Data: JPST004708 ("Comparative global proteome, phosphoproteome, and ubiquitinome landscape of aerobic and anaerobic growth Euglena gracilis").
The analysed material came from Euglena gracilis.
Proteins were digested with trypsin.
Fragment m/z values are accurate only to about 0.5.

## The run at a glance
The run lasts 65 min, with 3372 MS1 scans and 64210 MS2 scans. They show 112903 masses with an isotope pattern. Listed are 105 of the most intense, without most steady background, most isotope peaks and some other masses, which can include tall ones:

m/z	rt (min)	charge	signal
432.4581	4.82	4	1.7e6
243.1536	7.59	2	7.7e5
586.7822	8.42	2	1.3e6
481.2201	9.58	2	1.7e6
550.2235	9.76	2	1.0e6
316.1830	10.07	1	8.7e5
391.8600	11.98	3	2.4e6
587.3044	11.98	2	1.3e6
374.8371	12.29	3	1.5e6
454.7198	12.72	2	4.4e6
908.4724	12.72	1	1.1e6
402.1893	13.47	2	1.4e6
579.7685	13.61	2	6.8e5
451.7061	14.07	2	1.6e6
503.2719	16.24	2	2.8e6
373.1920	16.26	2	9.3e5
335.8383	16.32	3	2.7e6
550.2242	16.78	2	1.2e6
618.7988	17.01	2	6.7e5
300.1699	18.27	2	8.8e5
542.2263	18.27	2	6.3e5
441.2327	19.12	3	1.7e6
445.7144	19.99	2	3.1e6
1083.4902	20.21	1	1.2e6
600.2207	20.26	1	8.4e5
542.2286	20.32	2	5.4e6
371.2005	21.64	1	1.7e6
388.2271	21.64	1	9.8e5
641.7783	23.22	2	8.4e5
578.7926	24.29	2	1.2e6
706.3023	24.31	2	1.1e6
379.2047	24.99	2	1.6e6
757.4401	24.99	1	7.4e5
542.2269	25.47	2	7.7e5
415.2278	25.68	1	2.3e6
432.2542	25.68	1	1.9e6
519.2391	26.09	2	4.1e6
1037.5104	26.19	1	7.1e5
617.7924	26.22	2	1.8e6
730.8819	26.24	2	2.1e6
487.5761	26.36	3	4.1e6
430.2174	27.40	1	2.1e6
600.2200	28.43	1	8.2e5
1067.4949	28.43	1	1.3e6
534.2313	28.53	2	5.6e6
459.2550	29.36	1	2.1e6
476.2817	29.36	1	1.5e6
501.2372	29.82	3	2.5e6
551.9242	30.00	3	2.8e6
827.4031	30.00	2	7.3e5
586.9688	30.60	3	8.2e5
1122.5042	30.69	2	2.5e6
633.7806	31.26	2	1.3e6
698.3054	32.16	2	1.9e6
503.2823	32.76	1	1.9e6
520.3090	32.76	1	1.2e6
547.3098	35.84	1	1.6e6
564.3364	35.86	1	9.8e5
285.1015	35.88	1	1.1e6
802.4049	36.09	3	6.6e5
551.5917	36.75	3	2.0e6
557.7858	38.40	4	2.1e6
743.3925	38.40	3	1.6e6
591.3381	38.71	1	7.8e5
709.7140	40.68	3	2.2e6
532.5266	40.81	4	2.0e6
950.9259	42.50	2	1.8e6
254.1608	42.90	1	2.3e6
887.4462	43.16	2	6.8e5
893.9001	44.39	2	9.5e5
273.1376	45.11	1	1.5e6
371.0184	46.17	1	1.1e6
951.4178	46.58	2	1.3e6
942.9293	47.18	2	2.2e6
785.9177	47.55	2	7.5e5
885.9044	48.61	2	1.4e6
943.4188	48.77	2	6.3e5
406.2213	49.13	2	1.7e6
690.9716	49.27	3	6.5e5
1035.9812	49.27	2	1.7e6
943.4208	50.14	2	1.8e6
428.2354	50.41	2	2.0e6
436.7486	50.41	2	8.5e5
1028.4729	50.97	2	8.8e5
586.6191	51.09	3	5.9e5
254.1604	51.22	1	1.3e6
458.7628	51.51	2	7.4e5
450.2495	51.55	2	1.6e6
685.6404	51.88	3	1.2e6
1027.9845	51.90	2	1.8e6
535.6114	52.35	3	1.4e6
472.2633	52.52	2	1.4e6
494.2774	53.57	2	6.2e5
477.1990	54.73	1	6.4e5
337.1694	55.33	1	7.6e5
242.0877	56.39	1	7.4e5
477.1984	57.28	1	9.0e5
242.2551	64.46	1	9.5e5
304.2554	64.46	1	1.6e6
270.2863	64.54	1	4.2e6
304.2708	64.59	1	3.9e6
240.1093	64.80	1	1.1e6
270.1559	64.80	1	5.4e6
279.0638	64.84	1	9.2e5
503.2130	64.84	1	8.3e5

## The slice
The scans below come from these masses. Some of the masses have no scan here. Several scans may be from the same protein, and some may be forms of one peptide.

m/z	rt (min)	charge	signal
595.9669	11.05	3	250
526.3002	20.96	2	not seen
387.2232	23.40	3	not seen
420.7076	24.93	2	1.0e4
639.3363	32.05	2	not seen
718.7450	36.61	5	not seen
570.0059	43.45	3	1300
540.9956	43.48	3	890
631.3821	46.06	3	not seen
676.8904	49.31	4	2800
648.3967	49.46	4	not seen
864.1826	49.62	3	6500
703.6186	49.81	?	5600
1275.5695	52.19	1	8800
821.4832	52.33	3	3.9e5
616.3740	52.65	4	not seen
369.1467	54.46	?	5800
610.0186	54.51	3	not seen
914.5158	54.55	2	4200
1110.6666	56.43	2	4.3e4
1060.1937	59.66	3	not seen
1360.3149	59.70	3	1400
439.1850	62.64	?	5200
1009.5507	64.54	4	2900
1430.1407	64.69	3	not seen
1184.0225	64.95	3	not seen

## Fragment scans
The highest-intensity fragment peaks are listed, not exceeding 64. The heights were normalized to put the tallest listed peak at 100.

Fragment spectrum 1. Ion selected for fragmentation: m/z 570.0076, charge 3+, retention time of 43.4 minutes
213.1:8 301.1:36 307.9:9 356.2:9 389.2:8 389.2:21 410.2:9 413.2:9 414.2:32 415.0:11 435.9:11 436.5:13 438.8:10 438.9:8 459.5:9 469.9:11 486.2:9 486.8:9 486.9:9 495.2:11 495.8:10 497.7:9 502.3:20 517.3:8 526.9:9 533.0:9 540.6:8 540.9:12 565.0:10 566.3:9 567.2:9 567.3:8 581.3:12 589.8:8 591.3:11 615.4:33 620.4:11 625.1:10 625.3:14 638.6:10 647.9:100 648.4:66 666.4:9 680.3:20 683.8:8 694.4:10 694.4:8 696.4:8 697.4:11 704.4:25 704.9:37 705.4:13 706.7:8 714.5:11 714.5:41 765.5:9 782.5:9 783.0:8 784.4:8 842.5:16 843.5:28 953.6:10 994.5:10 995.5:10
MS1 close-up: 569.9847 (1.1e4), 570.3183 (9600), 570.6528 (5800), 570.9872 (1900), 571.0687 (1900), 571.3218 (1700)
Ranking:
1. SGGVLPNIQQVLLK[GG]K, 0.95
From: Histone H2A (P40279, Euglena gracilis)
Peak assignments:
213.1 8 n/a
301.1 36 b4
307.9 9 n/a
356.2 9 n/a
389.2 8 n/a
389.2 21 y2
410.2 9 n/a
413.2 9 n/a
414.2 32 b5
415.0 11 n/a
435.9 11 n/a
436.5 13 n/a
438.8 10 n/a
438.9 8 n/a
459.5 9 n/a
469.9 11 n/a
486.2 9 n/a
486.8 9 n/a
486.9 9 n/a
495.2 11 n/a
495.8 10 n/a
497.7 9 b10 2+
502.3 20 y3
517.3 8 n/a
526.9 9 n/a
533.0 9 n/a
540.6 8 n/a
540.9 12 n/a
565.0 10 n/a
566.3 9 n/a
567.2 9 n/a
567.3 8 n/a
581.3 12 n/a
589.8 8 n/a
591.3 11 n/a
615.4 33 y4
620.4 11 n/a
625.1 10 n/a
625.3 14 b7
638.6 10 n/a
647.9 100 y10 2+
648.4 66 n/a
666.4 9 n/a
680.3 20 n/a
683.8 8 n/a
694.4 10 n/a
694.4 8 n/a
696.4 8 y5-H2O
697.4 11 y5-NH3
704.4 25 n/a
704.9 37 y11 2+
705.4 13 n/a
706.7 8 n/a
714.5 11 n/a
714.5 41 y5
765.5 9 n/a
782.5 9 y13 2+
783.0 8 n/a
784.4 8 n/a
842.5 16 y6
843.5 28 n/a
953.6 10 y7-NH3
994.5 10 b10
995.5 10 n/a

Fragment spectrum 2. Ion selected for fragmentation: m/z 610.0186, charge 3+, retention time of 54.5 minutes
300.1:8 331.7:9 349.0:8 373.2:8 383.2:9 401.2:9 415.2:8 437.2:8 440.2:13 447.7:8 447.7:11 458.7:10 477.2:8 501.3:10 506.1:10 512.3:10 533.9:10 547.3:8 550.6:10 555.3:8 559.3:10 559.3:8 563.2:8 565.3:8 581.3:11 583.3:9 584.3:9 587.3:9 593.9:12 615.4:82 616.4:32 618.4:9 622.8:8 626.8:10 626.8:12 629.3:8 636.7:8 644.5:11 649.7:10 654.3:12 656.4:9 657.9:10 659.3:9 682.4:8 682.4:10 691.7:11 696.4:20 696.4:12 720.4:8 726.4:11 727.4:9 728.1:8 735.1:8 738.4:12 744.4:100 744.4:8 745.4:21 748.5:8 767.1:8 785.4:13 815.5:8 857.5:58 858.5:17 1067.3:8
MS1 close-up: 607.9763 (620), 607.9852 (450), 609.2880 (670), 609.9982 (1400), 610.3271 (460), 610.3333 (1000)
Ranking:
1. SVITVGIETALEGGQILK, 0.90
From: Porin-like protein (Q9FPM7, Euglena gracilis)
Peak assignments:
300.1 8 b3
331.7 9 n/a
349.0 8 n/a
373.2 8 n/a
383.2 9 b4-H2O
401.2 9 b4
415.2 8 n/a
437.2 8 n/a
440.2 13 n/a
447.7 8 n/a
447.7 11 n/a
458.7 10 n/a
477.2 8 n/a
501.3 10 y4
506.1 10 n/a
512.3 10 n/a
533.9 10 b11-H2O 2+
547.3 8 n/a
550.6 10 n/a
555.3 8 n/a
559.3 10 n/a
559.3 8 n/a
563.2 8 n/a
565.3 8 n/a
581.3 11 n/a
583.3 9 n/a
584.3 9 n/a
587.3 9 n/a
593.9 12 n/a
615.4 82 y6
616.4 32 y6 isotope
618.4 9 n/a
622.8 8 n/a
626.8 10 n/a
626.8 12 n/a
629.3 8 n/a
636.7 8 y12 2+
644.5 11 n/a
649.7 10 n/a
654.3 12 n/a
656.4 9 n/a
657.9 10 n/a
659.3 9 n/a
682.4 8 n/a
682.4 10 n/a
691.7 11 n/a
696.4 20 n/a
696.4 12 n/a
720.4 8 n/a
726.4 11 y7-H2O
727.4 9 n/a
728.1 8 n/a
735.1 8 n/a
738.4 12 n/a
744.4 100 y7
744.4 8 n/a
745.4 21 n/a
748.5 8 n/a
767.1 8 n/a
785.4 13 n/a
815.5 8 n/a
857.5 58 y8
858.5 17 y8 isotope
1067.3 8 n/a

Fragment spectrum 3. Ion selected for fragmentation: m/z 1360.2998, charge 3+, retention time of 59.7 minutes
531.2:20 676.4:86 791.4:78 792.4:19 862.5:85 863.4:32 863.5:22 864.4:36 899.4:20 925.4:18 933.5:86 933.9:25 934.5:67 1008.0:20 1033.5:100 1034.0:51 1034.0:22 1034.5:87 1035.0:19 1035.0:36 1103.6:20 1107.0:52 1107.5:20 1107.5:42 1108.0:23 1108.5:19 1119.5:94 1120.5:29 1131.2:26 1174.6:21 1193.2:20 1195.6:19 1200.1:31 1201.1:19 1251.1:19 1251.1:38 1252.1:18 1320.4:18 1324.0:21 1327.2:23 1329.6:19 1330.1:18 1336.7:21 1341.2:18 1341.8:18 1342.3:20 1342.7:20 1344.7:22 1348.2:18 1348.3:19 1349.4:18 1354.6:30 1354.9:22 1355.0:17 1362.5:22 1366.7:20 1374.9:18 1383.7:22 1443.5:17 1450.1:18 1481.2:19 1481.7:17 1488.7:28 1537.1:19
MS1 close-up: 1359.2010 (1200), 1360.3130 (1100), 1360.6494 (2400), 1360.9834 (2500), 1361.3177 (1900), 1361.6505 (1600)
Ranking:
1. WLGPFSENSTPSYLTGEFPGDYGWDTAGLAADPITFAK, 0.90
From: Chloroplast light-harvesting complex II protein Lhcbm6 (A4QPI3, Euglena gracilis)
Peak assignments:
531.2 20 n/a
676.4 86 y6
791.4 78 y7
792.4 19 y7 isotope
862.5 85 y8
863.4 32 y8 isotope
863.5 22 n/a
864.4 36 n/a
899.4 20 n/a
925.4 18 n/a
933.5 86 y9
933.9 25 n/a
934.5 67 n/a
1008.0 20 n/a
1033.5 100 y20 2+
1034.0 51 n/a
1034.0 22 n/a
1034.5 87 n/a
1035.0 19 n/a
1035.0 36 n/a
1103.6 20 y11
1107.0 52 y21 2+
1107.5 20 n/a
1107.5 42 n/a
1108.0 23 n/a
1108.5 19 n/a
1119.5 94 b10
1120.5 29 b10 isotope
1131.2 26 n/a
1174.6 21 y12
1193.2 20 n/a
1195.6 19 n/a
1200.1 31 y23 2+
1201.1 19 n/a
1251.1 19 y24 2+
1251.1 38 n/a
1252.1 18 n/a
1320.4 18 n/a
1324.0 21 n/a
1327.2 23 n/a
1329.6 19 n/a
1330.1 18 n/a
1336.7 21 n/a
1341.2 18 n/a
1341.8 18 n/a
1342.3 20 n/a
1342.7 20 n/a
1344.7 22 n/a
1348.2 18 n/a
1348.3 19 n/a
1349.4 18 n/a
1354.6 30 parent-H2O 3+
1354.9 22 n/a
1355.0 17 n/a
1362.5 22 n/a
1366.7 20 n/a
1374.9 18 n/a
1383.7 22 n/a
1443.5 17 n/a
1450.1 18 n/a
1481.2 19 n/a
1481.7 17 n/a
1488.7 28 b27 2+
1537.1 19 n/a

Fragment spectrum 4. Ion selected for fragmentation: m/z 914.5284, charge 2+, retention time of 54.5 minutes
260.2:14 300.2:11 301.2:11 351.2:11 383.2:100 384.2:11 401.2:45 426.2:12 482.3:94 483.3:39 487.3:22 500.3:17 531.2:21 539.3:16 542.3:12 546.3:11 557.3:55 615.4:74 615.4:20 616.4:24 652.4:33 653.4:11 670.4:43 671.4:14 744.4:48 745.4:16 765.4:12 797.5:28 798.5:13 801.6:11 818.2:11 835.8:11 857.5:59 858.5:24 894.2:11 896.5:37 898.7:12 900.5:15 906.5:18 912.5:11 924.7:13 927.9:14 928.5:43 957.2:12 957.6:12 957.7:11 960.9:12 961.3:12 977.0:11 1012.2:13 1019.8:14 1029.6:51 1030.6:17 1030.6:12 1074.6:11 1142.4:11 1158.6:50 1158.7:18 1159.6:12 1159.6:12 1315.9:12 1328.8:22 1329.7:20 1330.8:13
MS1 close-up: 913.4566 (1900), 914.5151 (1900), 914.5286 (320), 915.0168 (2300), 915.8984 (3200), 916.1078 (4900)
Same neutral mass as scan 2, at another charge and at about the same time. The peaks in common include scan 2's b3, b4, y6, y7 and y8.
Ranking:
1. SVITVGIETALEGGQILK, 0.99
From: Porin-like protein (Q9FPM7, Euglena gracilis)
Peak assignments:
260.2 14 y2
300.2 11 b3
301.2 11 n/a
351.2 11 n/a
383.2 100 b4-H2O
384.2 11 b4-H2O isotope
401.2 45 b4
426.2 12 n/a
482.3 94 b5-H2O
483.3 39 b5-H2O isotope
487.3 22 n/a
500.3 17 b5
531.2 21 n/a
539.3 16 b6-H2O
542.3 12 n/a
546.3 11 n/a
557.3 55 b6
615.4 74 y6
615.4 20 n/a
616.4 24 n/a
652.4 33 b7-H2O
653.4 11 b7-H2O isotope
670.4 43 b7
671.4 14 b7 isotope
744.4 48 y7
745.4 16 y7 isotope
765.4 12 n/a
797.5 28 n/a
798.5 13 n/a
801.6 11 n/a
818.2 11 n/a
835.8 11 n/a
857.5 59 y8
858.5 24 y8 isotope
894.2 11 n/a
896.5 37 n/a
898.7 12 n/a
900.5 15 b9
906.5 18 n/a
912.5 11 n/a
924.7 13 n/a
927.9 14 n/a
928.5 43 y9
957.2 12 n/a
957.6 12 n/a
957.7 11 n/a
960.9 12 n/a
961.3 12 n/a
977.0 11 n/a
1012.2 13 n/a
1019.8 14 n/a
1029.6 51 y10
1030.6 17 y10 isotope
1030.6 12 n/a
1074.6 11 n/a
1142.4 11 n/a
1158.6 50 y11
1158.7 18 n/a
1159.6 12 n/a
1159.6 12 n/a
1315.9 12 n/a
1328.8 22 y13
1329.7 20 y13 isotope
1330.8 13 n/a

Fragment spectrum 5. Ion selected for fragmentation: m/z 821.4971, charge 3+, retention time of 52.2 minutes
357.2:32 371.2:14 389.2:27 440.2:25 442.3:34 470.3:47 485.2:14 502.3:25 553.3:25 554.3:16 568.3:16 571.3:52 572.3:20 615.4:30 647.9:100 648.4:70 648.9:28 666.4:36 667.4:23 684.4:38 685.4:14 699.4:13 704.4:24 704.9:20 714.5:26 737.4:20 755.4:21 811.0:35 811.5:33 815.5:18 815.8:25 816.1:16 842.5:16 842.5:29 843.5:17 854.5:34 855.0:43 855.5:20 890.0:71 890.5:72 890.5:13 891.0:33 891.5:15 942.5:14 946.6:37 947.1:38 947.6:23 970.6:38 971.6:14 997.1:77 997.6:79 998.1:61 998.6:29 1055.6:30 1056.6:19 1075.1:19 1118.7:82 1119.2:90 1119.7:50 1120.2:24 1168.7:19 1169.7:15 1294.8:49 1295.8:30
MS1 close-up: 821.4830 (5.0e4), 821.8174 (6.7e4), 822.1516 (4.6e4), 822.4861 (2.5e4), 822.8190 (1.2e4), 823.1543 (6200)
Relative to scan 1, this peptide measures about 754.47 Da heavier. Recurring here: scan 1's y2, y3, y4, y5, y6, y10 2+ and y11 2+. Moved by the same mass: that scan's b4 to 1055.6 (b12 here), b5 to 1168.7 (b13 here).
Ranking:
1. LLSGVTIASGGVLPNIQQVLLK[GG]K, 0.99
From: Histone H2A (P40279, Euglena gracilis)
Peak assignments:
357.2 32 n/a
371.2 14 b4
389.2 27 y2
440.2 25 n/a
442.3 34 n/a
470.3 47 b5
485.2 14 y3-NH3
502.3 25 y3
553.3 25 b6-H2O
554.3 16 n/a
568.3 16 n/a
571.3 52 b6
572.3 20 b6 isotope
615.4 30 y4
647.9 100 y10 2+
648.4 70 n/a
648.9 28 n/a
666.4 36 b7-H2O
667.4 23 n/a
684.4 38 b7
685.4 14 b7 isotope
699.4 13 n/a
704.4 24 y11 2+
704.9 20 n/a
714.5 26 y5
737.4 20 b8-H2O
755.4 21 b8
811.0 35 y14 2+ or b17 2+
811.5 33 n/a
815.5 18 n/a
815.8 25 parent-H2O 3+
816.1 16 n/a
842.5 16 n/a
842.5 29 y6
843.5 17 y6 isotope
854.5 34 n/a
855.0 43 y15 2+
855.5 20 n/a
890.0 71 n/a
890.5 72 y16 2+
890.5 13 n/a
891.0 33 n/a
891.5 15 n/a
942.5 14 n/a
946.6 37 n/a
947.1 38 y17 2+
947.6 23 n/a
970.6 38 y7
971.6 14 y7 isotope
997.1 77 n/a
997.6 79 y18 2+
998.1 61 n/a
998.6 29 n/a
1055.6 30 b12
1056.6 19 b12 isotope
1075.1 19 y20 2+
1118.7 82 n/a
1119.2 90 y21 2+
1119.7 50 n/a
1120.2 24 n/a
1168.7 19 b13
1169.7 15 b13 isotope
1294.8 49 y10
1295.8 30 y10 isotope

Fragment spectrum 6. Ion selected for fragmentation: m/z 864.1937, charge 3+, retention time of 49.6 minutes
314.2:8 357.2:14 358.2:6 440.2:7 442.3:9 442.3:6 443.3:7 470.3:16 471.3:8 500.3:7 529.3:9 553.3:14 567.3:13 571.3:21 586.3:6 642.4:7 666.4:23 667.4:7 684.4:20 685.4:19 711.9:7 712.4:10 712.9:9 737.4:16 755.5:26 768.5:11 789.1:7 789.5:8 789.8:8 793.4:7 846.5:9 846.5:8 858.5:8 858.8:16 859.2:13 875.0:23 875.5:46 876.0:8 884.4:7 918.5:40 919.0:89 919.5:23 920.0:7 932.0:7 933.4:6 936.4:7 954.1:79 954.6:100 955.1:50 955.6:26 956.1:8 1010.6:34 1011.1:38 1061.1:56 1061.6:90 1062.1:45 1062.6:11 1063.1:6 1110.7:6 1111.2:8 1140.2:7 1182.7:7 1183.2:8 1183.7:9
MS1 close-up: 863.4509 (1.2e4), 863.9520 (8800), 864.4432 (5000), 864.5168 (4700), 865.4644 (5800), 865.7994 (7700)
Against scan 5, the neutral mass is about 128.09 Da heavier. Shared peaks include that scan's b5, b6, b7 and b8. Moved by the same mass, divided by the ion's charge: that scan's y10 2+ to 711.9 (y11 2+ here), y11 2+ to 768.5 (y12 2+ here), y15 2+ to 919.0 (y16 2+ here), y16 2+ to 954.6 (y17 2+ here), y17 2+ to 1011.1 (y18 2+ here).
Ranking:
1. LLSGVTIASGGVLPNIQQVLLK[GG]KK, 0.55
2. LLSGVTIASGGVLPNIQQVLLKK[GG]K, 0.45
From: Histone H2A (P40279, Euglena gracilis)
Peak assignments (best match):
314.2 8 b3
357.2 14 n/a
358.2 6 n/a
440.2 7 n/a
442.3 9 a5
442.3 6 n/a
443.3 7 n/a
470.3 16 b5
471.3 8 n/a
500.3 7 y3-NH3
529.3 9 n/a
553.3 14 b6-H2O
567.3 13 n/a
571.3 21 b6
586.3 6 n/a
642.4 7 n/a
666.4 23 b7-H2O
667.4 7 b7-H2O isotope
684.4 20 b7
685.4 19 n/a
711.9 7 y11 2+
712.4 10 n/a
712.9 9 n/a
737.4 16 b8-H2O
755.5 26 b8
768.5 11 y12 2+
789.1 7 n/a
789.5 8 n/a
789.8 8 n/a
793.4 7 n/a
846.5 9 y14 2+
846.5 8 n/a
858.5 8 n/a
858.8 16 n/a
859.2 13 n/a
875.0 23 y15 2+ or b18 2+
875.5 46 n/a
876.0 8 n/a
884.4 7 n/a
918.5 40 n/a
919.0 89 y16 2+
919.5 23 n/a
920.0 7 n/a
932.0 7 n/a
933.4 6 n/a
936.4 7 n/a
954.1 79 n/a
954.6 100 y17 2+
955.1 50 n/a
955.6 26 n/a
956.1 8 n/a
1010.6 34 n/a
1011.1 38 y18 2+
1061.1 56 n/a
1061.6 90 y19 2+
1062.1 45 n/a
1062.6 11 n/a
1063.1 6 n/a
1110.7 6 y20 2+
1111.2 8 n/a
1140.2 7 n/a
1182.7 7 y22 2+
1183.2 8 n/a
1183.7 9 n/a

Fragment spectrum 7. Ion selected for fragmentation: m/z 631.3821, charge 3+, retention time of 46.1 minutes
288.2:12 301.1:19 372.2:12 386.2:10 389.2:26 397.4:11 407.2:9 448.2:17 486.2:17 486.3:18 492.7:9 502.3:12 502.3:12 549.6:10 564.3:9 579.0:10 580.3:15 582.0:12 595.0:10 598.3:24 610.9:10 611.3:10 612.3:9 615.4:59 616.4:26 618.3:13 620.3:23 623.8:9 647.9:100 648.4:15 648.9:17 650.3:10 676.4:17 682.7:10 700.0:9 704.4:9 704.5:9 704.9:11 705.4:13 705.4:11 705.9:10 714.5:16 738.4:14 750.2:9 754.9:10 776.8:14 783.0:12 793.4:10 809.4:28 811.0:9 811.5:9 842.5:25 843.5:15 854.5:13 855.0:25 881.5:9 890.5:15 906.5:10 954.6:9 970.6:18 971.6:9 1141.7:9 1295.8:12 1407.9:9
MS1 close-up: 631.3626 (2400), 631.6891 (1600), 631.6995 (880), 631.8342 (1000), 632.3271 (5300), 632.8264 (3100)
Relative to scan 1, the neutral mass is about 184.12 Da heavier. The peaks in common include scan 1's y2, y3, y4, y5, y6, y10 2+, y11 2+ and y13 2+. Shifted by that mass: scan 1's b5 to 598.3 (b7 here), b7 to 809.4 (b9 here).
Ranking:
1. IASGGVLPNIQQVLLK[GG]K, 0.95
From: Histone H2A (P40279, Euglena gracilis)
Peak assignments:
288.2 12 n/a
301.1 19 a4
372.2 12 y2-NH3
386.2 10 b5
389.2 26 y2
397.4 11 n/a
407.2 9 n/a
448.2 17 n/a
486.2 17 n/a
486.3 18 n/a
492.7 9 n/a
502.3 12 n/a
502.3 12 y3
549.6 10 n/a
564.3 9 n/a
579.0 10 n/a
580.3 15 b7-H2O
582.0 12 n/a
595.0 10 n/a
598.3 24 b7
610.9 10 n/a
611.3 10 n/a
612.3 9 n/a
615.4 59 y4
616.4 26 y4 isotope
618.3 13 n/a
620.3 23 n/a
623.8 9 n/a
647.9 100 y10 2+
648.4 15 n/a
648.9 17 n/a
650.3 10 n/a
676.4 17 n/a
682.7 10 n/a
700.0 9 n/a
704.4 9 n/a
704.5 9 n/a
704.9 11 y11 2+
705.4 13 n/a
705.4 11 n/a
705.9 10 n/a
714.5 16 y5
738.4 14 n/a
750.2 9 n/a
754.9 10 n/a
776.8 14 n/a
783.0 12 y13 2+
793.4 10 n/a
809.4 28 b9
811.0 9 y14 2+
811.5 9 n/a
842.5 25 y6
843.5 15 y6 isotope
854.5 13 n/a
855.0 25 y15 2+
881.5 9 n/a
890.5 15 y16 2+
906.5 10 n/a
954.6 9 n/a
970.6 18 y7
971.6 9 y7 isotope
1141.7 9 n/a
1295.8 12 n/a
1407.9 9 y11

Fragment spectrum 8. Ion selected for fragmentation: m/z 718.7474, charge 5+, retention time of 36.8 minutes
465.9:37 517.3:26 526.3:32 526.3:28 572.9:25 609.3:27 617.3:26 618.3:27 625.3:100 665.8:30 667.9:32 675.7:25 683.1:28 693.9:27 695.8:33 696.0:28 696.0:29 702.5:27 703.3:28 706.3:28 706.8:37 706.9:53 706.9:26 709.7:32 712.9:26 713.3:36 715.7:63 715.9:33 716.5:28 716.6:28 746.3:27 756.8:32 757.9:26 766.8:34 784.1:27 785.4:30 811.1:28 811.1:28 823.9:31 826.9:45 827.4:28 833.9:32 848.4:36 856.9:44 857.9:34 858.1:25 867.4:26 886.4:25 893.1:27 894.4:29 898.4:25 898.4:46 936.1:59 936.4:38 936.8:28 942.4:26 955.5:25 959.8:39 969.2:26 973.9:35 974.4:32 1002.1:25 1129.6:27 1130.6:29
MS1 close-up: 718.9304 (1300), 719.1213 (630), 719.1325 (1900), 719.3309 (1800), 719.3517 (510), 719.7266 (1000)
Ranking: none found

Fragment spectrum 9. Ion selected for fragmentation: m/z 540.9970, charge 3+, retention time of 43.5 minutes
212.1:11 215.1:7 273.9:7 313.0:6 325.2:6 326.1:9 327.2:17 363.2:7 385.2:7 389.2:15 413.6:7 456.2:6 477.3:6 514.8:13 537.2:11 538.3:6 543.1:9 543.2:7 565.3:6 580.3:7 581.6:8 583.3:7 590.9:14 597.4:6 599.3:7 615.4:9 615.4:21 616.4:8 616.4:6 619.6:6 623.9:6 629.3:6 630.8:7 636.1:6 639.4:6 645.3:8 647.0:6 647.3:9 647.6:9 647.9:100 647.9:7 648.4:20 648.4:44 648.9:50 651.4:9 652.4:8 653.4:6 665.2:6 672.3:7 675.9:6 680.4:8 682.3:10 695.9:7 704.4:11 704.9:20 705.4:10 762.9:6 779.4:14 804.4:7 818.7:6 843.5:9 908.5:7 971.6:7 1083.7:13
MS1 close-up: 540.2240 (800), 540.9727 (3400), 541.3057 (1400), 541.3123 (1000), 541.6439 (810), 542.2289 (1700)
Relative to scan 1, the neutral mass is about 87.03 Da lighter. Recurring here: that scan's y2, y4, y10 2+ and y11 2+. Moved by the same mass: scan 1's b5 to 327.2 (b4 here).
Ranking:
1. GGVLPNIQQVLLK[GG]K, 0.95
2. GGVLPNIQQVLLKK[GG], 0.05
From: Histone H2A (P40279, Euglena gracilis)
Peak assignments (best match):
212.1 11 n/a
215.1 7 n/a
273.9 7 n/a
313.0 6 n/a
325.2 6 n/a
326.1 9 b7 2+
327.2 17 b4
363.2 7 n/a
385.2 7 n/a
389.2 15 y2
413.6 7 n/a
456.2 6 n/a
477.3 6 n/a
514.8 13 n/a
537.2 11 n/a
538.3 6 n/a
543.1 9 n/a
543.2 7 n/a
565.3 6 n/a
580.3 7 n/a
581.6 8 n/a
583.3 7 n/a
590.9 14 n/a
597.4 6 y4-H2O
599.3 7 y9 2+
615.4 9 n/a
615.4 21 y4
616.4 8 y4 isotope
616.4 6 n/a
619.6 6 n/a
623.9 6 n/a
629.3 6 n/a
630.8 7 n/a
636.1 6 n/a
639.4 6 n/a
645.3 8 n/a
647.0 6 n/a
647.3 9 n/a
647.6 9 n/a
647.9 100 y10 2+
647.9 7 n/a
648.4 20 n/a
648.4 44 n/a
648.9 50 n/a
651.4 9 b7
652.4 8 n/a
653.4 6 n/a
665.2 6 n/a
672.3 7 n/a
675.9 6 n/a
680.4 8 n/a
682.3 10 n/a
695.9 7 n/a
704.4 11 n/a
704.9 20 y11 2+
705.4 10 n/a
762.9 6 n/a
779.4 14 b8
804.4 7 n/a
818.7 6 n/a
843.5 9 n/a
908.5 7 n/a
971.6 7 n/a
1083.7 13 y8

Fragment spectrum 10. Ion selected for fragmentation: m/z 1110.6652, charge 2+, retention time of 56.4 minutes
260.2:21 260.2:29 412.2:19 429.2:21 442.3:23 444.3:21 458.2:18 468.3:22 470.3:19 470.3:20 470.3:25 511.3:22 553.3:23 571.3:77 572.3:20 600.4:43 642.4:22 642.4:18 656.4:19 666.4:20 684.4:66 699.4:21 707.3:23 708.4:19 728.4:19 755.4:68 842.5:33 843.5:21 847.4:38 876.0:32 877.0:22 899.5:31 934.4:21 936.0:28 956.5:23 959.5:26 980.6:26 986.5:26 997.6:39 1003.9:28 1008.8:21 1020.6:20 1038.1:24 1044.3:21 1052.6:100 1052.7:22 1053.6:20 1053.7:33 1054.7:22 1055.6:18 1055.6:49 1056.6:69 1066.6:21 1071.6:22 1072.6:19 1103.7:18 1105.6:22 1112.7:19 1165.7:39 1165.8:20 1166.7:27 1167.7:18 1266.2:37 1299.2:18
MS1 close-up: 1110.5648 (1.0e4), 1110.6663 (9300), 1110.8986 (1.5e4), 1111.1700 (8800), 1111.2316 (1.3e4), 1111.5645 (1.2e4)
Compared with scan 5, this peptide measures about 242.15 Da lighter. Shared peaks include scan 5's b5, b6, b7, b8 and b12. Moved by the same mass, divided by the ion's charge: scan 5's y3 to 260.2 (y2 here), y6 to 600.4 (y5 here), y7 to 728.4 (y6 here), y10 to 1052.6 (y9 here), y21 2+ to 997.6 (y20 2+ here).
Ranking:
1. LLSGVTIASGGVLPNIQQVLLK, 0.99
From: Histone H2A (P40279, Euglena gracilis)
Peak assignments:
260.2 21 n/a
260.2 29 y2
412.2 19 n/a
429.2 21 n/a
442.3 23 a5
444.3 21 n/a
458.2 18 n/a
468.3 22 n/a
470.3 19 n/a
470.3 20 n/a
470.3 25 b5
511.3 22 n/a
553.3 23 b6-H2O
571.3 77 b6
572.3 20 b6 isotope
600.4 43 y5
642.4 22 n/a
642.4 18 n/a
656.4 19 a7
666.4 20 b7-H2O
684.4 66 b7
699.4 21 n/a
707.3 23 n/a
708.4 19 n/a
728.4 19 y6
755.4 68 b8
842.5 33 b9
843.5 21 b9 isotope
847.4 38 n/a
876.0 32 y17 2+
877.0 22 n/a
899.5 31 b10
934.4 21 n/a
936.0 28 n/a
956.5 23 b11
959.5 26 n/a
980.6 26 n/a
986.5 26 n/a
997.6 39 y20 2+
1003.9 28 n/a
1008.8 21 n/a
1020.6 20 n/a
1038.1 24 n/a
1044.3 21 n/a
1052.6 100 y9
1052.7 22 n/a
1053.6 20 n/a
1053.7 33 n/a
1054.7 22 n/a
1055.6 18 n/a
1055.6 49 b12
1056.6 69 n/a
1066.6 21 n/a
1071.6 22 n/a
1072.6 19 n/a
1103.7 18 n/a
1105.6 22 n/a
1112.7 19 n/a
1165.7 39 y10
1165.8 20 n/a
1166.7 27 n/a
1167.7 18 n/a
1266.2 37 n/a
1299.2 18 n/a

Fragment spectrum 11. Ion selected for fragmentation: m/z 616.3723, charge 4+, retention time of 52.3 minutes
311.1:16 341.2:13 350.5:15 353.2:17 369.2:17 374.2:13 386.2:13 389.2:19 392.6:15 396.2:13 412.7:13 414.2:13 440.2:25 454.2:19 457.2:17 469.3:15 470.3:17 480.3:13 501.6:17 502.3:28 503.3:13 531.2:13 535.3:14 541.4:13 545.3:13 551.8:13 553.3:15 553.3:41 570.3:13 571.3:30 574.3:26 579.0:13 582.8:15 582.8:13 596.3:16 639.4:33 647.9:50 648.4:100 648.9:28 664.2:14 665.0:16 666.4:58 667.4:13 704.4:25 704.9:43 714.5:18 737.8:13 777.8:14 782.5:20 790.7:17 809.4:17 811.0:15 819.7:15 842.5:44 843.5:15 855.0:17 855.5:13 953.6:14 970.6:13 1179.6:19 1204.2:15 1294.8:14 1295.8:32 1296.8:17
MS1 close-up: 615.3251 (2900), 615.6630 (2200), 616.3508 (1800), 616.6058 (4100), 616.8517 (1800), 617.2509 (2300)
The same neutral mass as scan 5, in a different charge state and at about the same time. Shared peaks include scan 5's y2, y3, y5, y6, y7, y10, y11 2+ and y15 2+.
Ranking:
1. LLSGVTIASGGVLPNIQQVLLK[GG]K, 0.95
2. LLSGVTIASGGVLPNIQQVLLKK[GG], 0.05
From: Histone H2A (P40279, Euglena gracilis)
Peak assignments (best match):
311.1 16 n/a
341.2 13 n/a
350.5 15 n/a
353.2 17 b4-H2O
369.2 17 n/a
374.2 13 n/a
386.2 13 n/a
389.2 19 y2
392.6 15 n/a
396.2 13 n/a
412.7 13 n/a
414.2 13 n/a
440.2 25 n/a
454.2 19 n/a
457.2 17 n/a
469.3 15 n/a
470.3 17 b5
480.3 13 n/a
501.6 17 n/a
502.3 28 y3
503.3 13 y3 isotope
531.2 13 n/a
535.3 14 n/a
541.4 13 n/a
545.3 13 n/a
551.8 13 n/a
553.3 15 n/a
553.3 41 b6-H2O
570.3 13 n/a
571.3 30 b6
574.3 26 n/a
579.0 13 n/a
582.8 15 n/a
582.8 13 n/a
596.3 16 n/a
639.4 33 n/a
647.9 50 n/a
648.4 100 y10 2+
648.9 28 n/a
664.2 14 n/a
665.0 16 n/a
666.4 58 b7-H2O
667.4 13 b7-H2O isotope
704.4 25 n/a
704.9 43 y11 2+
714.5 18 y5
737.8 13 n/a
777.8 14 n/a
782.5 20 y13 2+
790.7 17 n/a
809.4 17 n/a
811.0 15 y14 2+ or b17 2+
819.7 15 n/a
842.5 44 y6
843.5 15 y6 isotope
855.0 17 y15 2+
855.5 13 n/a
953.6 14 y7-NH3
970.6 13 y7
1179.6 19 n/a
1204.2 15 n/a
1294.8 14 y10
1295.8 32 n/a
1296.8 17 n/a

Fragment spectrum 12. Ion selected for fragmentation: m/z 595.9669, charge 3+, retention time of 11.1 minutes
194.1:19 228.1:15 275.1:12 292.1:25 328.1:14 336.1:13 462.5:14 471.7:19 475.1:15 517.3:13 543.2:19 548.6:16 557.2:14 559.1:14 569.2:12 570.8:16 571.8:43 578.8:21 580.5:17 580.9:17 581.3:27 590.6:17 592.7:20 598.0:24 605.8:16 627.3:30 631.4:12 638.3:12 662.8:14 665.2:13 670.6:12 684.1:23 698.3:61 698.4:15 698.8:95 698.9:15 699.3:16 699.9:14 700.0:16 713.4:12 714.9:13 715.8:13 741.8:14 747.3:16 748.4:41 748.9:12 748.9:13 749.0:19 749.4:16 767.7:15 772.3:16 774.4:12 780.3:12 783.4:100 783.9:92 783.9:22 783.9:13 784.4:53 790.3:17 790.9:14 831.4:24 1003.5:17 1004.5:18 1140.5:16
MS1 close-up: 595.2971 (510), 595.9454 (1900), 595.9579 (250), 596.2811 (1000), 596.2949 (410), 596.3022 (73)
Ranking:
1. GYAVAALHGDK[GG]SQQAR, 0.90
From: RNA helicase (DDX3A, A0AA51UAP6, Euglena gracilis)
Peak assignments:
194.1 19 n/a
228.1 15 y2-H2O
275.1 12 n/a
292.1 25 b3
328.1 14 n/a
336.1 13 n/a
462.5 14 n/a
471.7 19 n/a
475.1 15 n/a
517.3 13 n/a
543.2 19 n/a
548.6 16 n/a
557.2 14 n/a
559.1 14 n/a
569.2 12 n/a
570.8 16 y9 2+
571.8 43 n/a
578.8 21 n/a
580.5 17 n/a
580.9 17 n/a
581.3 27 n/a
590.6 17 n/a
592.7 20 n/a
598.0 24 n/a
605.8 16 n/a
627.3 30 y10 2+
631.4 12 n/a
638.3 12 n/a
662.8 14 y11 2+
665.2 13 n/a
670.6 12 n/a
684.1 23 n/a
698.3 61 n/a
698.4 15 n/a
698.8 95 y12 2+
698.9 15 n/a
699.3 16 n/a
699.9 14 n/a
700.0 16 n/a
713.4 12 n/a
714.9 13 n/a
715.8 13 n/a
741.8 14 n/a
747.3 16 n/a
748.4 41 y13 2+
748.9 12 n/a
748.9 13 n/a
749.0 19 n/a
749.4 16 n/a
767.7 15 n/a
772.3 16 n/a
774.4 12 n/a
780.3 12 n/a
783.4 100 n/a
783.9 92 y14 2+
783.9 22 n/a
783.9 13 n/a
784.4 53 n/a
790.3 17 n/a
790.9 14 n/a
831.4 24 y6
1003.5 17 y8
1004.5 18 n/a
1140.5 16 y9

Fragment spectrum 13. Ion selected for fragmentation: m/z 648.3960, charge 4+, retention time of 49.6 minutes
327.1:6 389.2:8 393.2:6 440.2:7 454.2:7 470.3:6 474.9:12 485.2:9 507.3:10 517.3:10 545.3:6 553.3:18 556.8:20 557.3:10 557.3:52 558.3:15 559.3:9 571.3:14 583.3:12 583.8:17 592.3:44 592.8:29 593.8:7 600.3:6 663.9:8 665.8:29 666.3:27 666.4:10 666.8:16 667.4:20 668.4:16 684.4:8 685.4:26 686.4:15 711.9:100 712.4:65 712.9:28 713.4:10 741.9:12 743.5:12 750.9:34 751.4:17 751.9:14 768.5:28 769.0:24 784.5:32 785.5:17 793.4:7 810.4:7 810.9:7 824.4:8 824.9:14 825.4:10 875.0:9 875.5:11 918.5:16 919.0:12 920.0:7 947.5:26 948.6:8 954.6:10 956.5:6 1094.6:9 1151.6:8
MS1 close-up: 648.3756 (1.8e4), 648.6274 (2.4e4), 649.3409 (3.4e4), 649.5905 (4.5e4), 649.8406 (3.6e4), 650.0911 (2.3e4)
Against scan 5, this peptide measures about 128.09 Da heavier. Recurring here: scan 5's b5, b6, b7 and y2. Shifted by that mass, divided by the ion's charge: scan 5's y4 to 743.5 (y5 here), y10 2+ to 711.9 (y11 2+ here), y11 2+ to 768.5 (y12 2+ here), y15 2+ to 918.5 (y16 2+ here), y16 2+ to 954.6 (y17 2+ here).
Ranking:
1. LLSGVTIASGGVLPNIQQVLLKK[GG]K, 0.75
2. LLSGVTIASGGVLPNIQQVLLK[GG]KK, 0.20
From: Histone H2A (P40279, Euglena gracilis)
Peak assignments (best match):
327.1 6 n/a
389.2 8 y2
393.2 6 n/a
440.2 7 n/a
454.2 7 n/a
470.3 6 b5
474.9 12 n/a
485.2 9 n/a
507.3 10 n/a
517.3 10 y3
545.3 6 n/a
553.3 18 b6-H2O
556.8 20 n/a
557.3 10 n/a
557.3 52 n/a
558.3 15 n/a
559.3 9 n/a
571.3 14 b6
583.3 12 n/a
583.8 17 n/a
592.3 44 n/a
592.8 29 n/a
593.8 7 n/a
600.3 6 n/a
663.9 8 n/a
665.8 29 n/a
666.3 27 b7-H2O
666.4 10 n/a
666.8 16 n/a
667.4 20 n/a
668.4 16 n/a
684.4 8 b7
685.4 26 n/a
686.4 15 n/a
711.9 100 y11 2+
712.4 65 n/a
712.9 28 n/a
713.4 10 n/a
741.9 12 n/a
743.5 12 y5
750.9 34 n/a
751.4 17 n/a
751.9 14 n/a
768.5 28 y12 2+
769.0 24 n/a
784.5 32 n/a
785.5 17 n/a
793.4 7 n/a
810.4 7 n/a
810.9 7 b17 2+
824.4 8 b9-H2O or y6-H2O
824.9 14 n/a
825.4 10 n/a
875.0 9 y15 2+ or b18 2+
875.5 11 n/a
918.5 16 y16 2+
919.0 12 n/a
920.0 7 n/a
947.5 26 n/a
948.6 8 n/a
954.6 10 y17 2+
956.5 6 b11
1094.6 9 n/a
1151.6 8 n/a

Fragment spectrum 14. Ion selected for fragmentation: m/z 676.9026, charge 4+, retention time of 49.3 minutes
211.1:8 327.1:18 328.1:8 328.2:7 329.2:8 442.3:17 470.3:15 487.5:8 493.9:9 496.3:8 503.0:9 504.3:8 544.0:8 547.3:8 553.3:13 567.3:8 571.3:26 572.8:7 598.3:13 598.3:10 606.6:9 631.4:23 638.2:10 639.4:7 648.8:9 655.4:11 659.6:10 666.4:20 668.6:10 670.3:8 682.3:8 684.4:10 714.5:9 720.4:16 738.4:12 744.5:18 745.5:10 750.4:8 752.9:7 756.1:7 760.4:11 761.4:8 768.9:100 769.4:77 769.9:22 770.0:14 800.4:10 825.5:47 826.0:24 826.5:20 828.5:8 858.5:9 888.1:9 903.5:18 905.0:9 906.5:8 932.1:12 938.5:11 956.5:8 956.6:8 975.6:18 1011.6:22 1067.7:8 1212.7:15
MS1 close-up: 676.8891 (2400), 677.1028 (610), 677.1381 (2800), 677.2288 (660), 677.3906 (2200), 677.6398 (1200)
Ranking:
1. LLSGVTIASGGVLPNIQQVLLK[GG]K[GG]K, 0.45
From: Histone H2A (P40279, Euglena gracilis), if the peptide is right
Peak assignments:
211.1 8 n/a
327.1 18 n/a
328.1 8 n/a
328.2 7 n/a
329.2 8 n/a
442.3 17 a5
470.3 15 b5
487.5 8 n/a
493.9 9 n/a
496.3 8 n/a
503.0 9 n/a
504.3 8 n/a
544.0 8 n/a
547.3 8 n/a
553.3 13 b6-H2O
567.3 8 n/a
571.3 26 b6
572.8 7 n/a
598.3 13 n/a
598.3 10 n/a
606.6 9 n/a
631.4 23 y3
638.2 10 n/a
639.4 7 n/a
648.8 9 n/a
655.4 11 n/a
659.6 10 n/a
666.4 20 b7-H2O
668.6 10 n/a
670.3 8 n/a
682.3 8 n/a
684.4 10 b7
714.5 9 n/a
720.4 16 y10 2+
738.4 12 n/a
744.5 18 y4
745.5 10 y4 isotope
750.4 8 n/a
752.9 7 n/a
756.1 7 n/a
760.4 11 n/a
761.4 8 n/a
768.9 100 y11 2+
769.4 77 n/a
769.9 22 n/a
770.0 14 n/a
800.4 10 n/a
825.5 47 y12 2+
826.0 24 n/a
826.5 20 n/a
828.5 8 n/a
858.5 9 n/a
888.1 9 n/a
903.5 18 y14 2+
905.0 9 n/a
906.5 8 n/a
932.1 12 y15 2+
938.5 11 b11-H2O or y6-H2O
956.5 8 n/a
956.6 8 y6
975.6 18 y16 2+
1011.6 22 y17 2+
1067.7 8 n/a
1212.7 15 y8

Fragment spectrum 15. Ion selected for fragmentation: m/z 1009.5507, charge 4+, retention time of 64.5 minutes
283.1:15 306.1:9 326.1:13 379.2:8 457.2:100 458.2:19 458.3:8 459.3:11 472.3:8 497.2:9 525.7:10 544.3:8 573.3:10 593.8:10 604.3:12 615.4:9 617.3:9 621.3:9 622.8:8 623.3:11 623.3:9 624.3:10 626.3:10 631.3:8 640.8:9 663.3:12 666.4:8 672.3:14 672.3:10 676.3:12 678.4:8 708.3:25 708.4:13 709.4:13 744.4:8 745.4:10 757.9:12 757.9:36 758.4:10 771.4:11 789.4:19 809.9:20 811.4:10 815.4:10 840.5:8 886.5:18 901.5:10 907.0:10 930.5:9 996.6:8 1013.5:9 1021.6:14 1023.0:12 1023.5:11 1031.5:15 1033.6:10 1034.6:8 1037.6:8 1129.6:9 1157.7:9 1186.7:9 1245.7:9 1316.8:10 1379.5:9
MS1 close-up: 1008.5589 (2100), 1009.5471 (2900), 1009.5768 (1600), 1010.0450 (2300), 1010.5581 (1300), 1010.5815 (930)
Ranking:
1. YFTTYLSTAPVVAVLWFTLTASLLIEINRFFPDIL, 0.60
From: Photosystem I reaction center subunit IX (psaJ, P30394, Euglena gracilis), if the peptide is right
Peak assignments:
283.1 15 a2
306.1 9 n/a
326.1 13 n/a
379.2 8 n/a
457.2 100 y4
458.2 19 y4 isotope
458.3 8 n/a
459.3 11 n/a
472.3 8 n/a
497.2 9 n/a
525.7 10 n/a
544.3 8 n/a
573.3 10 n/a
593.8 10 n/a
604.3 12 y5
615.4 9 n/a
617.3 9 n/a
621.3 9 n/a
622.8 8 n/a
623.3 11 n/a
623.3 9 n/a
624.3 10 n/a
626.3 10 n/a
631.3 8 n/a
640.8 9 n/a
663.3 12 n/a
666.4 8 n/a
672.3 14 n/a
672.3 10 n/a
676.3 12 b5
678.4 8 n/a
708.3 25 n/a
708.4 13 n/a
709.4 13 n/a
744.4 8 n/a
745.4 10 y12 2+
757.9 12 n/a
757.9 36 b14 2+
758.4 10 n/a
771.4 11 b6-H2O
789.4 19 b6
809.9 20 n/a
811.4 10 n/a
815.4 10 n/a
840.5 8 n/a
886.5 18 n/a
901.5 10 n/a
907.0 10 n/a
930.5 9 n/a
996.6 8 n/a
1013.5 9 n/a
1021.6 14 y8
1023.0 12 n/a
1023.5 11 n/a
1031.5 15 b18 2+ or b9-NH3
1033.6 10 n/a
1034.6 8 n/a
1037.6 8 n/a
1129.6 9 n/a
1157.7 9 n/a
1186.7 9 n/a
1245.7 9 y10-H2O
1316.8 10 n/a
1379.5 9 n/a

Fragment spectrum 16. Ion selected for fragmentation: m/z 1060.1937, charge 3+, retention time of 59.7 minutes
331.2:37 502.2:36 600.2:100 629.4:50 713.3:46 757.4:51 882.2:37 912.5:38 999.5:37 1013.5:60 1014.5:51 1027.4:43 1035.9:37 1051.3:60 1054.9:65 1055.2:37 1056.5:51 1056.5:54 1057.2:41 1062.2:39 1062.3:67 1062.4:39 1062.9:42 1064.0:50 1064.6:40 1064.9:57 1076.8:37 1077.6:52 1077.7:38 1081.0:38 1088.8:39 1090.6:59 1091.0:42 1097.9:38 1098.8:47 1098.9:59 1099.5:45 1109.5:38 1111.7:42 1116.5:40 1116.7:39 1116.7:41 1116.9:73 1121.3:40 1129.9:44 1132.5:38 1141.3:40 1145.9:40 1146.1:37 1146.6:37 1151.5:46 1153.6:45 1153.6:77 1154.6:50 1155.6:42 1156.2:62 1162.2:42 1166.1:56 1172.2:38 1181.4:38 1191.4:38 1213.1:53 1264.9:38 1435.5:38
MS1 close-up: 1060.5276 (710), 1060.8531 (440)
Ranking:
1. LAPDFILEGNWDAALGDNLSKDTYDLIAK, 0.60
From: Porin-like protein (Q9FPM7, Euglena gracilis), if the peptide is right
Peak assignments:
331.2 37 y3
502.2 36 n/a
600.2 100 n/a
629.4 50 n/a
713.3 46 n/a
757.4 51 b14 2+
882.2 37 n/a
912.5 38 n/a
999.5 37 n/a
1013.5 60 b19 2+
1014.5 51 n/a
1027.4 43 n/a
1035.9 37 n/a
1051.3 60 n/a
1054.9 65 n/a
1055.2 37 y19 2+
1056.5 51 n/a
1056.5 54 n/a
1057.2 41 n/a
1062.2 39 n/a
1062.3 67 n/a
1062.4 39 n/a
1062.9 42 n/a
1064.0 50 n/a
1064.6 40 n/a
1064.9 57 n/a
1076.8 37 n/a
1077.6 52 n/a
1077.7 38 n/a
1081.0 38 n/a
1088.8 39 n/a
1090.6 59 n/a
1091.0 42 n/a
1097.9 38 n/a
1098.8 47 n/a
1098.9 59 n/a
1099.5 45 n/a
1109.5 38 n/a
1111.7 42 n/a
1116.5 40 n/a
1116.7 39 n/a
1116.7 41 n/a
1116.9 73 n/a
1121.3 40 b21 2+
1129.9 44 n/a
1132.5 38 n/a
1141.3 40 n/a
1145.9 40 n/a
1146.1 37 n/a
1146.6 37 n/a
1151.5 46 n/a
1153.6 45 n/a
1153.6 77 y10
1154.6 50 y10 isotope
1155.6 42 n/a
1156.2 62 n/a
1162.2 42 n/a
1166.1 56 n/a
1172.2 38 n/a
1181.4 38 n/a
1191.4 38 n/a
1213.1 53 n/a
1264.9 38 n/a
1435.5 38 n/a

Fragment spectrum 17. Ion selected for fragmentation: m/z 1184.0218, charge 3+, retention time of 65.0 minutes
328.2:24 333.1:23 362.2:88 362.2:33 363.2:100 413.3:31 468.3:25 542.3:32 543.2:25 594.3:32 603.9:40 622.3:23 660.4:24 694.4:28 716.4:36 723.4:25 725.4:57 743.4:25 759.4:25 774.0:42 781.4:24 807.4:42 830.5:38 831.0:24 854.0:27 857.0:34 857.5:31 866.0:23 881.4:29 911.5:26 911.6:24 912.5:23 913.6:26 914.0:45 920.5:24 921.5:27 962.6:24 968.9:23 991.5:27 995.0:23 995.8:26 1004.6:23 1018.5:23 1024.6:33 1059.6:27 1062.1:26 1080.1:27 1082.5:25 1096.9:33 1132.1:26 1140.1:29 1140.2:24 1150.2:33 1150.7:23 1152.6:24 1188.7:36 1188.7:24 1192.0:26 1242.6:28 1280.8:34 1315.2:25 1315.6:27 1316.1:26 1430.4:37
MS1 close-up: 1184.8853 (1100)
Ranking:
1. IRGTLLLSLAFMEALTIYGLVVALAIIFANPFV, 0.90
From: ATP synthase subunit c, chloroplastic (atpH, P10603, Euglena gracilis)
Peak assignments:
328.2 24 n/a
333.1 23 n/a
362.2 88 y3
362.2 33 n/a
363.2 100 n/a
413.3 31 n/a
468.3 25 n/a
542.3 32 n/a
543.2 25 n/a
594.3 32 n/a
603.9 40 n/a
622.3 23 n/a
660.4 24 n/a
694.4 28 y6
716.4 36 n/a
723.4 25 b13 2+
725.4 57 n/a
743.4 25 n/a
759.4 25 n/a
774.0 42 n/a
781.4 24 n/a
807.4 42 y7
830.5 38 n/a
831.0 24 n/a
854.0 27 n/a
857.0 34 b16-H2O 2+
857.5 31 n/a
866.0 23 b16 2+
881.4 29 n/a
911.5 26 n/a
911.6 24 n/a
912.5 23 n/a
913.6 26 b17-H2O 2+
914.0 45 n/a
920.5 24 y8
921.5 27 n/a
962.6 24 n/a
968.9 23 n/a
991.5 27 y9
995.0 23 b18-H2O 2+
995.8 26 n/a
1004.6 23 n/a
1018.5 23 n/a
1024.6 33 n/a
1059.6 27 n/a
1062.1 26 n/a
1080.1 27 b20-H2O 2+
1082.5 25 n/a
1096.9 33 n/a
1132.1 26 n/a
1140.1 29 n/a
1140.2 24 n/a
1150.2 33 n/a
1150.7 23 n/a
1152.6 24 n/a
1188.7 36 b22 2+
1188.7 24 n/a
1192.0 26 n/a
1242.6 28 n/a
1280.8 34 n/a
1315.2 25 n/a
1315.6 27 b25 2+
1316.1 26 n/a
1430.4 37 n/a

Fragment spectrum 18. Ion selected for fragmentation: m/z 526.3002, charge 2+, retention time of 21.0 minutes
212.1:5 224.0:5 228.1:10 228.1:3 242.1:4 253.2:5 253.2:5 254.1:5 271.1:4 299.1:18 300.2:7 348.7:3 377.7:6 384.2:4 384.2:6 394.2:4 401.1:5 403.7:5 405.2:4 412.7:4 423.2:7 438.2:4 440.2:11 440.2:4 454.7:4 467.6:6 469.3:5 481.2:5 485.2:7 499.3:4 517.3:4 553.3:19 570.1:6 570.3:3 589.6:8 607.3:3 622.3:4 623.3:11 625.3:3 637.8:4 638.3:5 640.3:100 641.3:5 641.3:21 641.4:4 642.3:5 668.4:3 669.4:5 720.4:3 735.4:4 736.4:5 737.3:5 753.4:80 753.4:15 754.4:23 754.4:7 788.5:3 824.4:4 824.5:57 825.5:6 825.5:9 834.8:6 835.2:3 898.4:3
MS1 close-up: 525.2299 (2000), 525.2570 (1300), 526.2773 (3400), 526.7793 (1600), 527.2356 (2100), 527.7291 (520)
Ranking:
1. GGLALSLQHR, 0.99
From: Porin-like protein (Q9FPM7, Euglena gracilis)
Peak assignments:
212.1 5 n/a
224.0 5 n/a
228.1 10 b3
228.1 3 n/a
242.1 4 n/a
253.2 5 n/a
253.2 5 n/a
254.1 5 n/a
271.1 4 a4
299.1 18 b4
300.2 7 n/a
348.7 3 n/a
377.7 6 n/a
384.2 4 n/a
384.2 6 a5
394.2 4 b5-H2O
401.1 5 n/a
403.7 5 n/a
405.2 4 n/a
412.7 4 n/a
423.2 7 y3-NH3
438.2 4 n/a
440.2 11 y3
440.2 4 n/a
454.7 4 n/a
467.6 6 n/a
469.3 5 n/a
481.2 5 b6-H2O
485.2 7 n/a
499.3 4 b6
517.3 4 n/a
553.3 19 y4
570.1 6 n/a
570.3 3 n/a
589.6 8 n/a
607.3 3 n/a
622.3 4 y5-H2O
623.3 11 y5-NH3
625.3 3 n/a
637.8 4 n/a
638.3 5 n/a
640.3 100 y5
641.3 5 y5 isotope
641.3 21 n/a
641.4 4 n/a
642.3 5 n/a
668.4 3 n/a
669.4 5 n/a
720.4 3 n/a
735.4 4 y6-H2O
736.4 5 y6-NH3
737.3 5 n/a
753.4 80 y6
753.4 15 n/a
754.4 23 n/a
754.4 7 n/a
788.5 3 n/a
824.4 4 n/a
824.5 57 y7
825.5 6 y7 isotope
825.5 9 n/a
834.8 6 n/a
835.2 3 n/a
898.4 3 n/a

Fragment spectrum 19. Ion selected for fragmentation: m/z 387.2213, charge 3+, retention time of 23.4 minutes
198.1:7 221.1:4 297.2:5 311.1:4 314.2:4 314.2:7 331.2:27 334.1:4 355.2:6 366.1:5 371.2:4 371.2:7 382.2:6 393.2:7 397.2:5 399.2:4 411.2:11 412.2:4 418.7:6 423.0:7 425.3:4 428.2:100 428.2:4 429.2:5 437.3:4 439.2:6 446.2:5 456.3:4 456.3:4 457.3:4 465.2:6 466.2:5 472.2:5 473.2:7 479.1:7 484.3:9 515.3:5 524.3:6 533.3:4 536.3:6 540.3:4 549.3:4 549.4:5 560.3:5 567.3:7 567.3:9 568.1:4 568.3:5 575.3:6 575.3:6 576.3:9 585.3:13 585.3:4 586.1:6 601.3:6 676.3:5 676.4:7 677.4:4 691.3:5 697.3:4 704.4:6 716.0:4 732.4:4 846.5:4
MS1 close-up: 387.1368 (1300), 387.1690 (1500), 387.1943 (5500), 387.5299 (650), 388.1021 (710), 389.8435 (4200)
Ranking:
1. K[GG]AGLTFPVGR, 0.99
From: Histone H2A (P40279, Euglena gracilis)
Peak assignments:
198.1 7 n/a
221.1 4 n/a
297.2 5 b2-NH3
311.1 4 n/a
314.2 4 n/a
314.2 7 n/a
331.2 27 y3
334.1 4 n/a
355.2 6 n/a
366.1 5 n/a
371.2 4 n/a
371.2 7 b3
382.2 6 n/a
393.2 7 n/a
397.2 5 n/a
399.2 4 n/a
411.2 11 y4-NH3
412.2 4 y4-NH3 isotope
418.7 6 n/a
423.0 7 n/a
425.3 4 n/a
428.2 100 y4
428.2 4 n/a
429.2 5 n/a
437.3 4 n/a
439.2 6 n/a
446.2 5 n/a
456.3 4 n/a
456.3 4 n/a
457.3 4 n/a
465.2 6 n/a
466.2 5 n/a
472.2 5 n/a
473.2 7 n/a
479.1 7 n/a
484.3 9 b4
515.3 5 n/a
524.3 6 n/a
533.3 4 n/a
536.3 6 n/a
540.3 4 n/a
549.3 4 n/a
549.4 5 n/a
560.3 5 n/a
567.3 7 n/a
567.3 9 b5-H2O
568.1 4 n/a
568.3 5 n/a
575.3 6 n/a
575.3 6 y5
576.3 9 n/a
585.3 13 b5
585.3 4 n/a
586.1 6 n/a
601.3 6 n/a
676.3 5 n/a
676.4 7 y6
677.4 4 y6 isotope
691.3 5 n/a
697.3 4 n/a
704.4 6 n/a
716.0 4 n/a
732.4 4 b6
846.5 4 y8

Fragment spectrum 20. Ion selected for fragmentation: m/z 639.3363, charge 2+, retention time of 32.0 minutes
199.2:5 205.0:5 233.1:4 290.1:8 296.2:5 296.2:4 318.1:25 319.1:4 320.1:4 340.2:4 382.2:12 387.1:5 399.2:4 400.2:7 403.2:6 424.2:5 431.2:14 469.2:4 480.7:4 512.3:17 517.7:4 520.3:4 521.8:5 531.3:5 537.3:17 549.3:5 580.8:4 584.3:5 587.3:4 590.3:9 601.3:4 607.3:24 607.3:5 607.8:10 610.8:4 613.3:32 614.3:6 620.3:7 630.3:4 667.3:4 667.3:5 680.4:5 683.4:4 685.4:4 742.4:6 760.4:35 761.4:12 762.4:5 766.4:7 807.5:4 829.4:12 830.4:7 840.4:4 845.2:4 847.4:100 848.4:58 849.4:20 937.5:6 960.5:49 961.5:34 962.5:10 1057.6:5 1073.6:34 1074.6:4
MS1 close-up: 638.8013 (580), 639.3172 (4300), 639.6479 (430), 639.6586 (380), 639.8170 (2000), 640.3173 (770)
Ranking: unidentified

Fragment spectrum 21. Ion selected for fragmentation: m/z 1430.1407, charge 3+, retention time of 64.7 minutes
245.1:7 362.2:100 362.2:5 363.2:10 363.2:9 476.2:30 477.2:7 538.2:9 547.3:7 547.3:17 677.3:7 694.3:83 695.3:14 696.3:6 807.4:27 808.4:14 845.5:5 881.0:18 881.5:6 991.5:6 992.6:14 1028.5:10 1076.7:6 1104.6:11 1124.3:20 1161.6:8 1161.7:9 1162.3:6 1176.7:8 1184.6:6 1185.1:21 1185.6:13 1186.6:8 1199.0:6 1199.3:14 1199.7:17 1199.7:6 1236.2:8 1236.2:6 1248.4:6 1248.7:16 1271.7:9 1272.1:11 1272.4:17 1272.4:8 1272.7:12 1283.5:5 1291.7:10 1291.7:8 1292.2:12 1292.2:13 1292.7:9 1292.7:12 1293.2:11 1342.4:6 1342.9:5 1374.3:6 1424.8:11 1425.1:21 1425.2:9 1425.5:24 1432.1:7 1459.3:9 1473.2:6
Compared with scan 17, this peptide measures about 738.36 Da heavier. Recurring here: that scan's y3, y6, y7 and y9.
Ranking:
1. [Gln->pyro-Glu]-QPEAEGKIRGTLLLSLAFM[Oxidation]EALTIYGLVVALAIIFANPFV, 0.90
From: ATP synthase subunit c, chloroplastic (atpH, P10603, Euglena gracilis)
Peak assignments:
245.1 7 n/a
362.2 100 y3
362.2 5 n/a
363.2 10 n/a
363.2 9 n/a
476.2 30 y4
477.2 7 y4 isotope
538.2 9 b5
547.3 7 n/a
547.3 17 y5
677.3 7 y6-NH3
694.3 83 y6
695.3 14 n/a
696.3 6 n/a
807.4 27 y7
808.4 14 n/a
845.5 5 b16 2+
881.0 18 b17 2+
881.5 6 n/a
991.5 6 y9
992.6 14 b9
1028.5 10 b19 2+
1076.7 6 n/a
1104.6 11 y10
1124.3 20 n/a
1161.6 8 n/a
1161.7 9 b33 3+
1162.3 6 n/a
1176.7 8 n/a
1184.6 6 b22 2+
1185.1 21 n/a
1185.6 13 n/a
1186.6 8 n/a
1199.0 6 n/a
1199.3 14 b34 3+
1199.7 17 n/a
1199.7 6 n/a
1236.2 8 n/a
1236.2 6 n/a
1248.4 6 n/a
1248.7 16 n/a
1271.7 9 n/a
1272.1 11 b36 3+
1272.4 17 n/a
1272.4 8 n/a
1272.7 12 n/a
1283.5 5 n/a
1291.7 10 n/a
1291.7 8 n/a
1292.2 12 b24 2+
1292.2 13 n/a
1292.7 9 n/a
1292.7 12 n/a
1293.2 11 n/a
1342.4 6 n/a
1342.9 5 n/a
1374.3 6 n/a
1424.8 11 n/a
1425.1 21 n/a
1425.2 9 n/a
1425.5 24 n/a
1432.1 7 n/a
1459.3 9 n/a
1473.2 6 n/a

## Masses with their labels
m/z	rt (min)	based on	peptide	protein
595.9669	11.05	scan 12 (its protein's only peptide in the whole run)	GYAVAALHGDK[GG]SQQAR	DDX3A (rests on one peptide)
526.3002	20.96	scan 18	GGLALSLQHR	Porin-like protein (Q9FPM7)
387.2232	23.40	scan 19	K[GG]AGLTFPVGR	Histone H2A (P40279)
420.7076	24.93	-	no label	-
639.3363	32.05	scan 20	no label	-
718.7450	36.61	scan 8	no label	-
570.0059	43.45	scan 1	SGGVLPNIQQVLLK[GG]K	Histone H2A (P40279)
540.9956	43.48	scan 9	GGVLPNIQQVLLK[GG]K (site uncertain)	Histone H2A (P40279)
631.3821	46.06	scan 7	IASGGVLPNIQQVLLK[GG]K	Histone H2A (P40279)
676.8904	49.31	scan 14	LLSGVTIASGGVLPNIQQVLLK[GG]K[GG]K (only a guess)	Histone H2A (P40279), if the peptide is right
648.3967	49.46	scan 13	LLSGVTIASGGVLPNIQQVLLKK[GG]K (site uncertain)	Histone H2A (P40279)
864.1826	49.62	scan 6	LLSGVTIASGGVLPNIQQVLLK[GG]KK (site uncertain)	Histone H2A (P40279)
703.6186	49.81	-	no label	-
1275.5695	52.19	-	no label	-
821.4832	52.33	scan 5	LLSGVTIASGGVLPNIQQVLLK[GG]K	Histone H2A (P40279)
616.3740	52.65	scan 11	LLSGVTIASGGVLPNIQQVLLK[GG]K (site uncertain)	Histone H2A (P40279)
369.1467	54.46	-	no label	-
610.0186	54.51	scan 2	SVITVGIETALEGGQILK	Porin-like protein (Q9FPM7)
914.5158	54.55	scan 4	SVITVGIETALEGGQILK	Porin-like protein (Q9FPM7)
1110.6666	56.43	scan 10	LLSGVTIASGGVLPNIQQVLLK	Histone H2A (P40279)
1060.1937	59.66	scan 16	LAPDFILEGNWDAALGDNLSKDTYDLIAK (uncertain)	Porin-like protein (Q9FPM7), if the peptide is right
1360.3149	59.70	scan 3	WLGPFSENSTPSYLTGEFPGDYGWDTAGLAADPITFAK	Chloroplast light-harvesting complex II protein Lhcbm6 (A4QPI3)
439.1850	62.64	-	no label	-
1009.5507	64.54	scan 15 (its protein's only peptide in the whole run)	YFTTYLSTAPVVAVLWFTLTASLLIEINRFFPDIL (uncertain)	psaJ, if the peptide is right (rests on one peptide)
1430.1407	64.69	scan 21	[Gln->pyro-Glu]-QPEAEGKIRGTLLLSLAFM[Oxidation]EALTIYGLVVALAIIFANPFV	atpH
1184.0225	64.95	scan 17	IRGTLLLSLAFMEALTIYGLVVALAIIFANPFV	atpH

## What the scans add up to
- Scans 1, 5, 6, 7, 9, 10, 11, 13 and 19: 7 peptides of Histone H2A (P40279, Euglena gracilis). These scans cover residues 35-44 and 111-134 of its 136 residues. Scan 14 may belong here too.
- Scans 2, 4 and 18: 2 peptides of Porin-like protein (Q9FPM7, Euglena gracilis). These scans cover residues 224-241 and 248-257 of its 290 residues. Scan 16 may belong here too.
- Scans 17 and 21: 2 peptides of ATP synthase subunit c, chloroplastic (atpH, P10603, Euglena gracilis). These scans cover residues 42-81 of its 81 residues.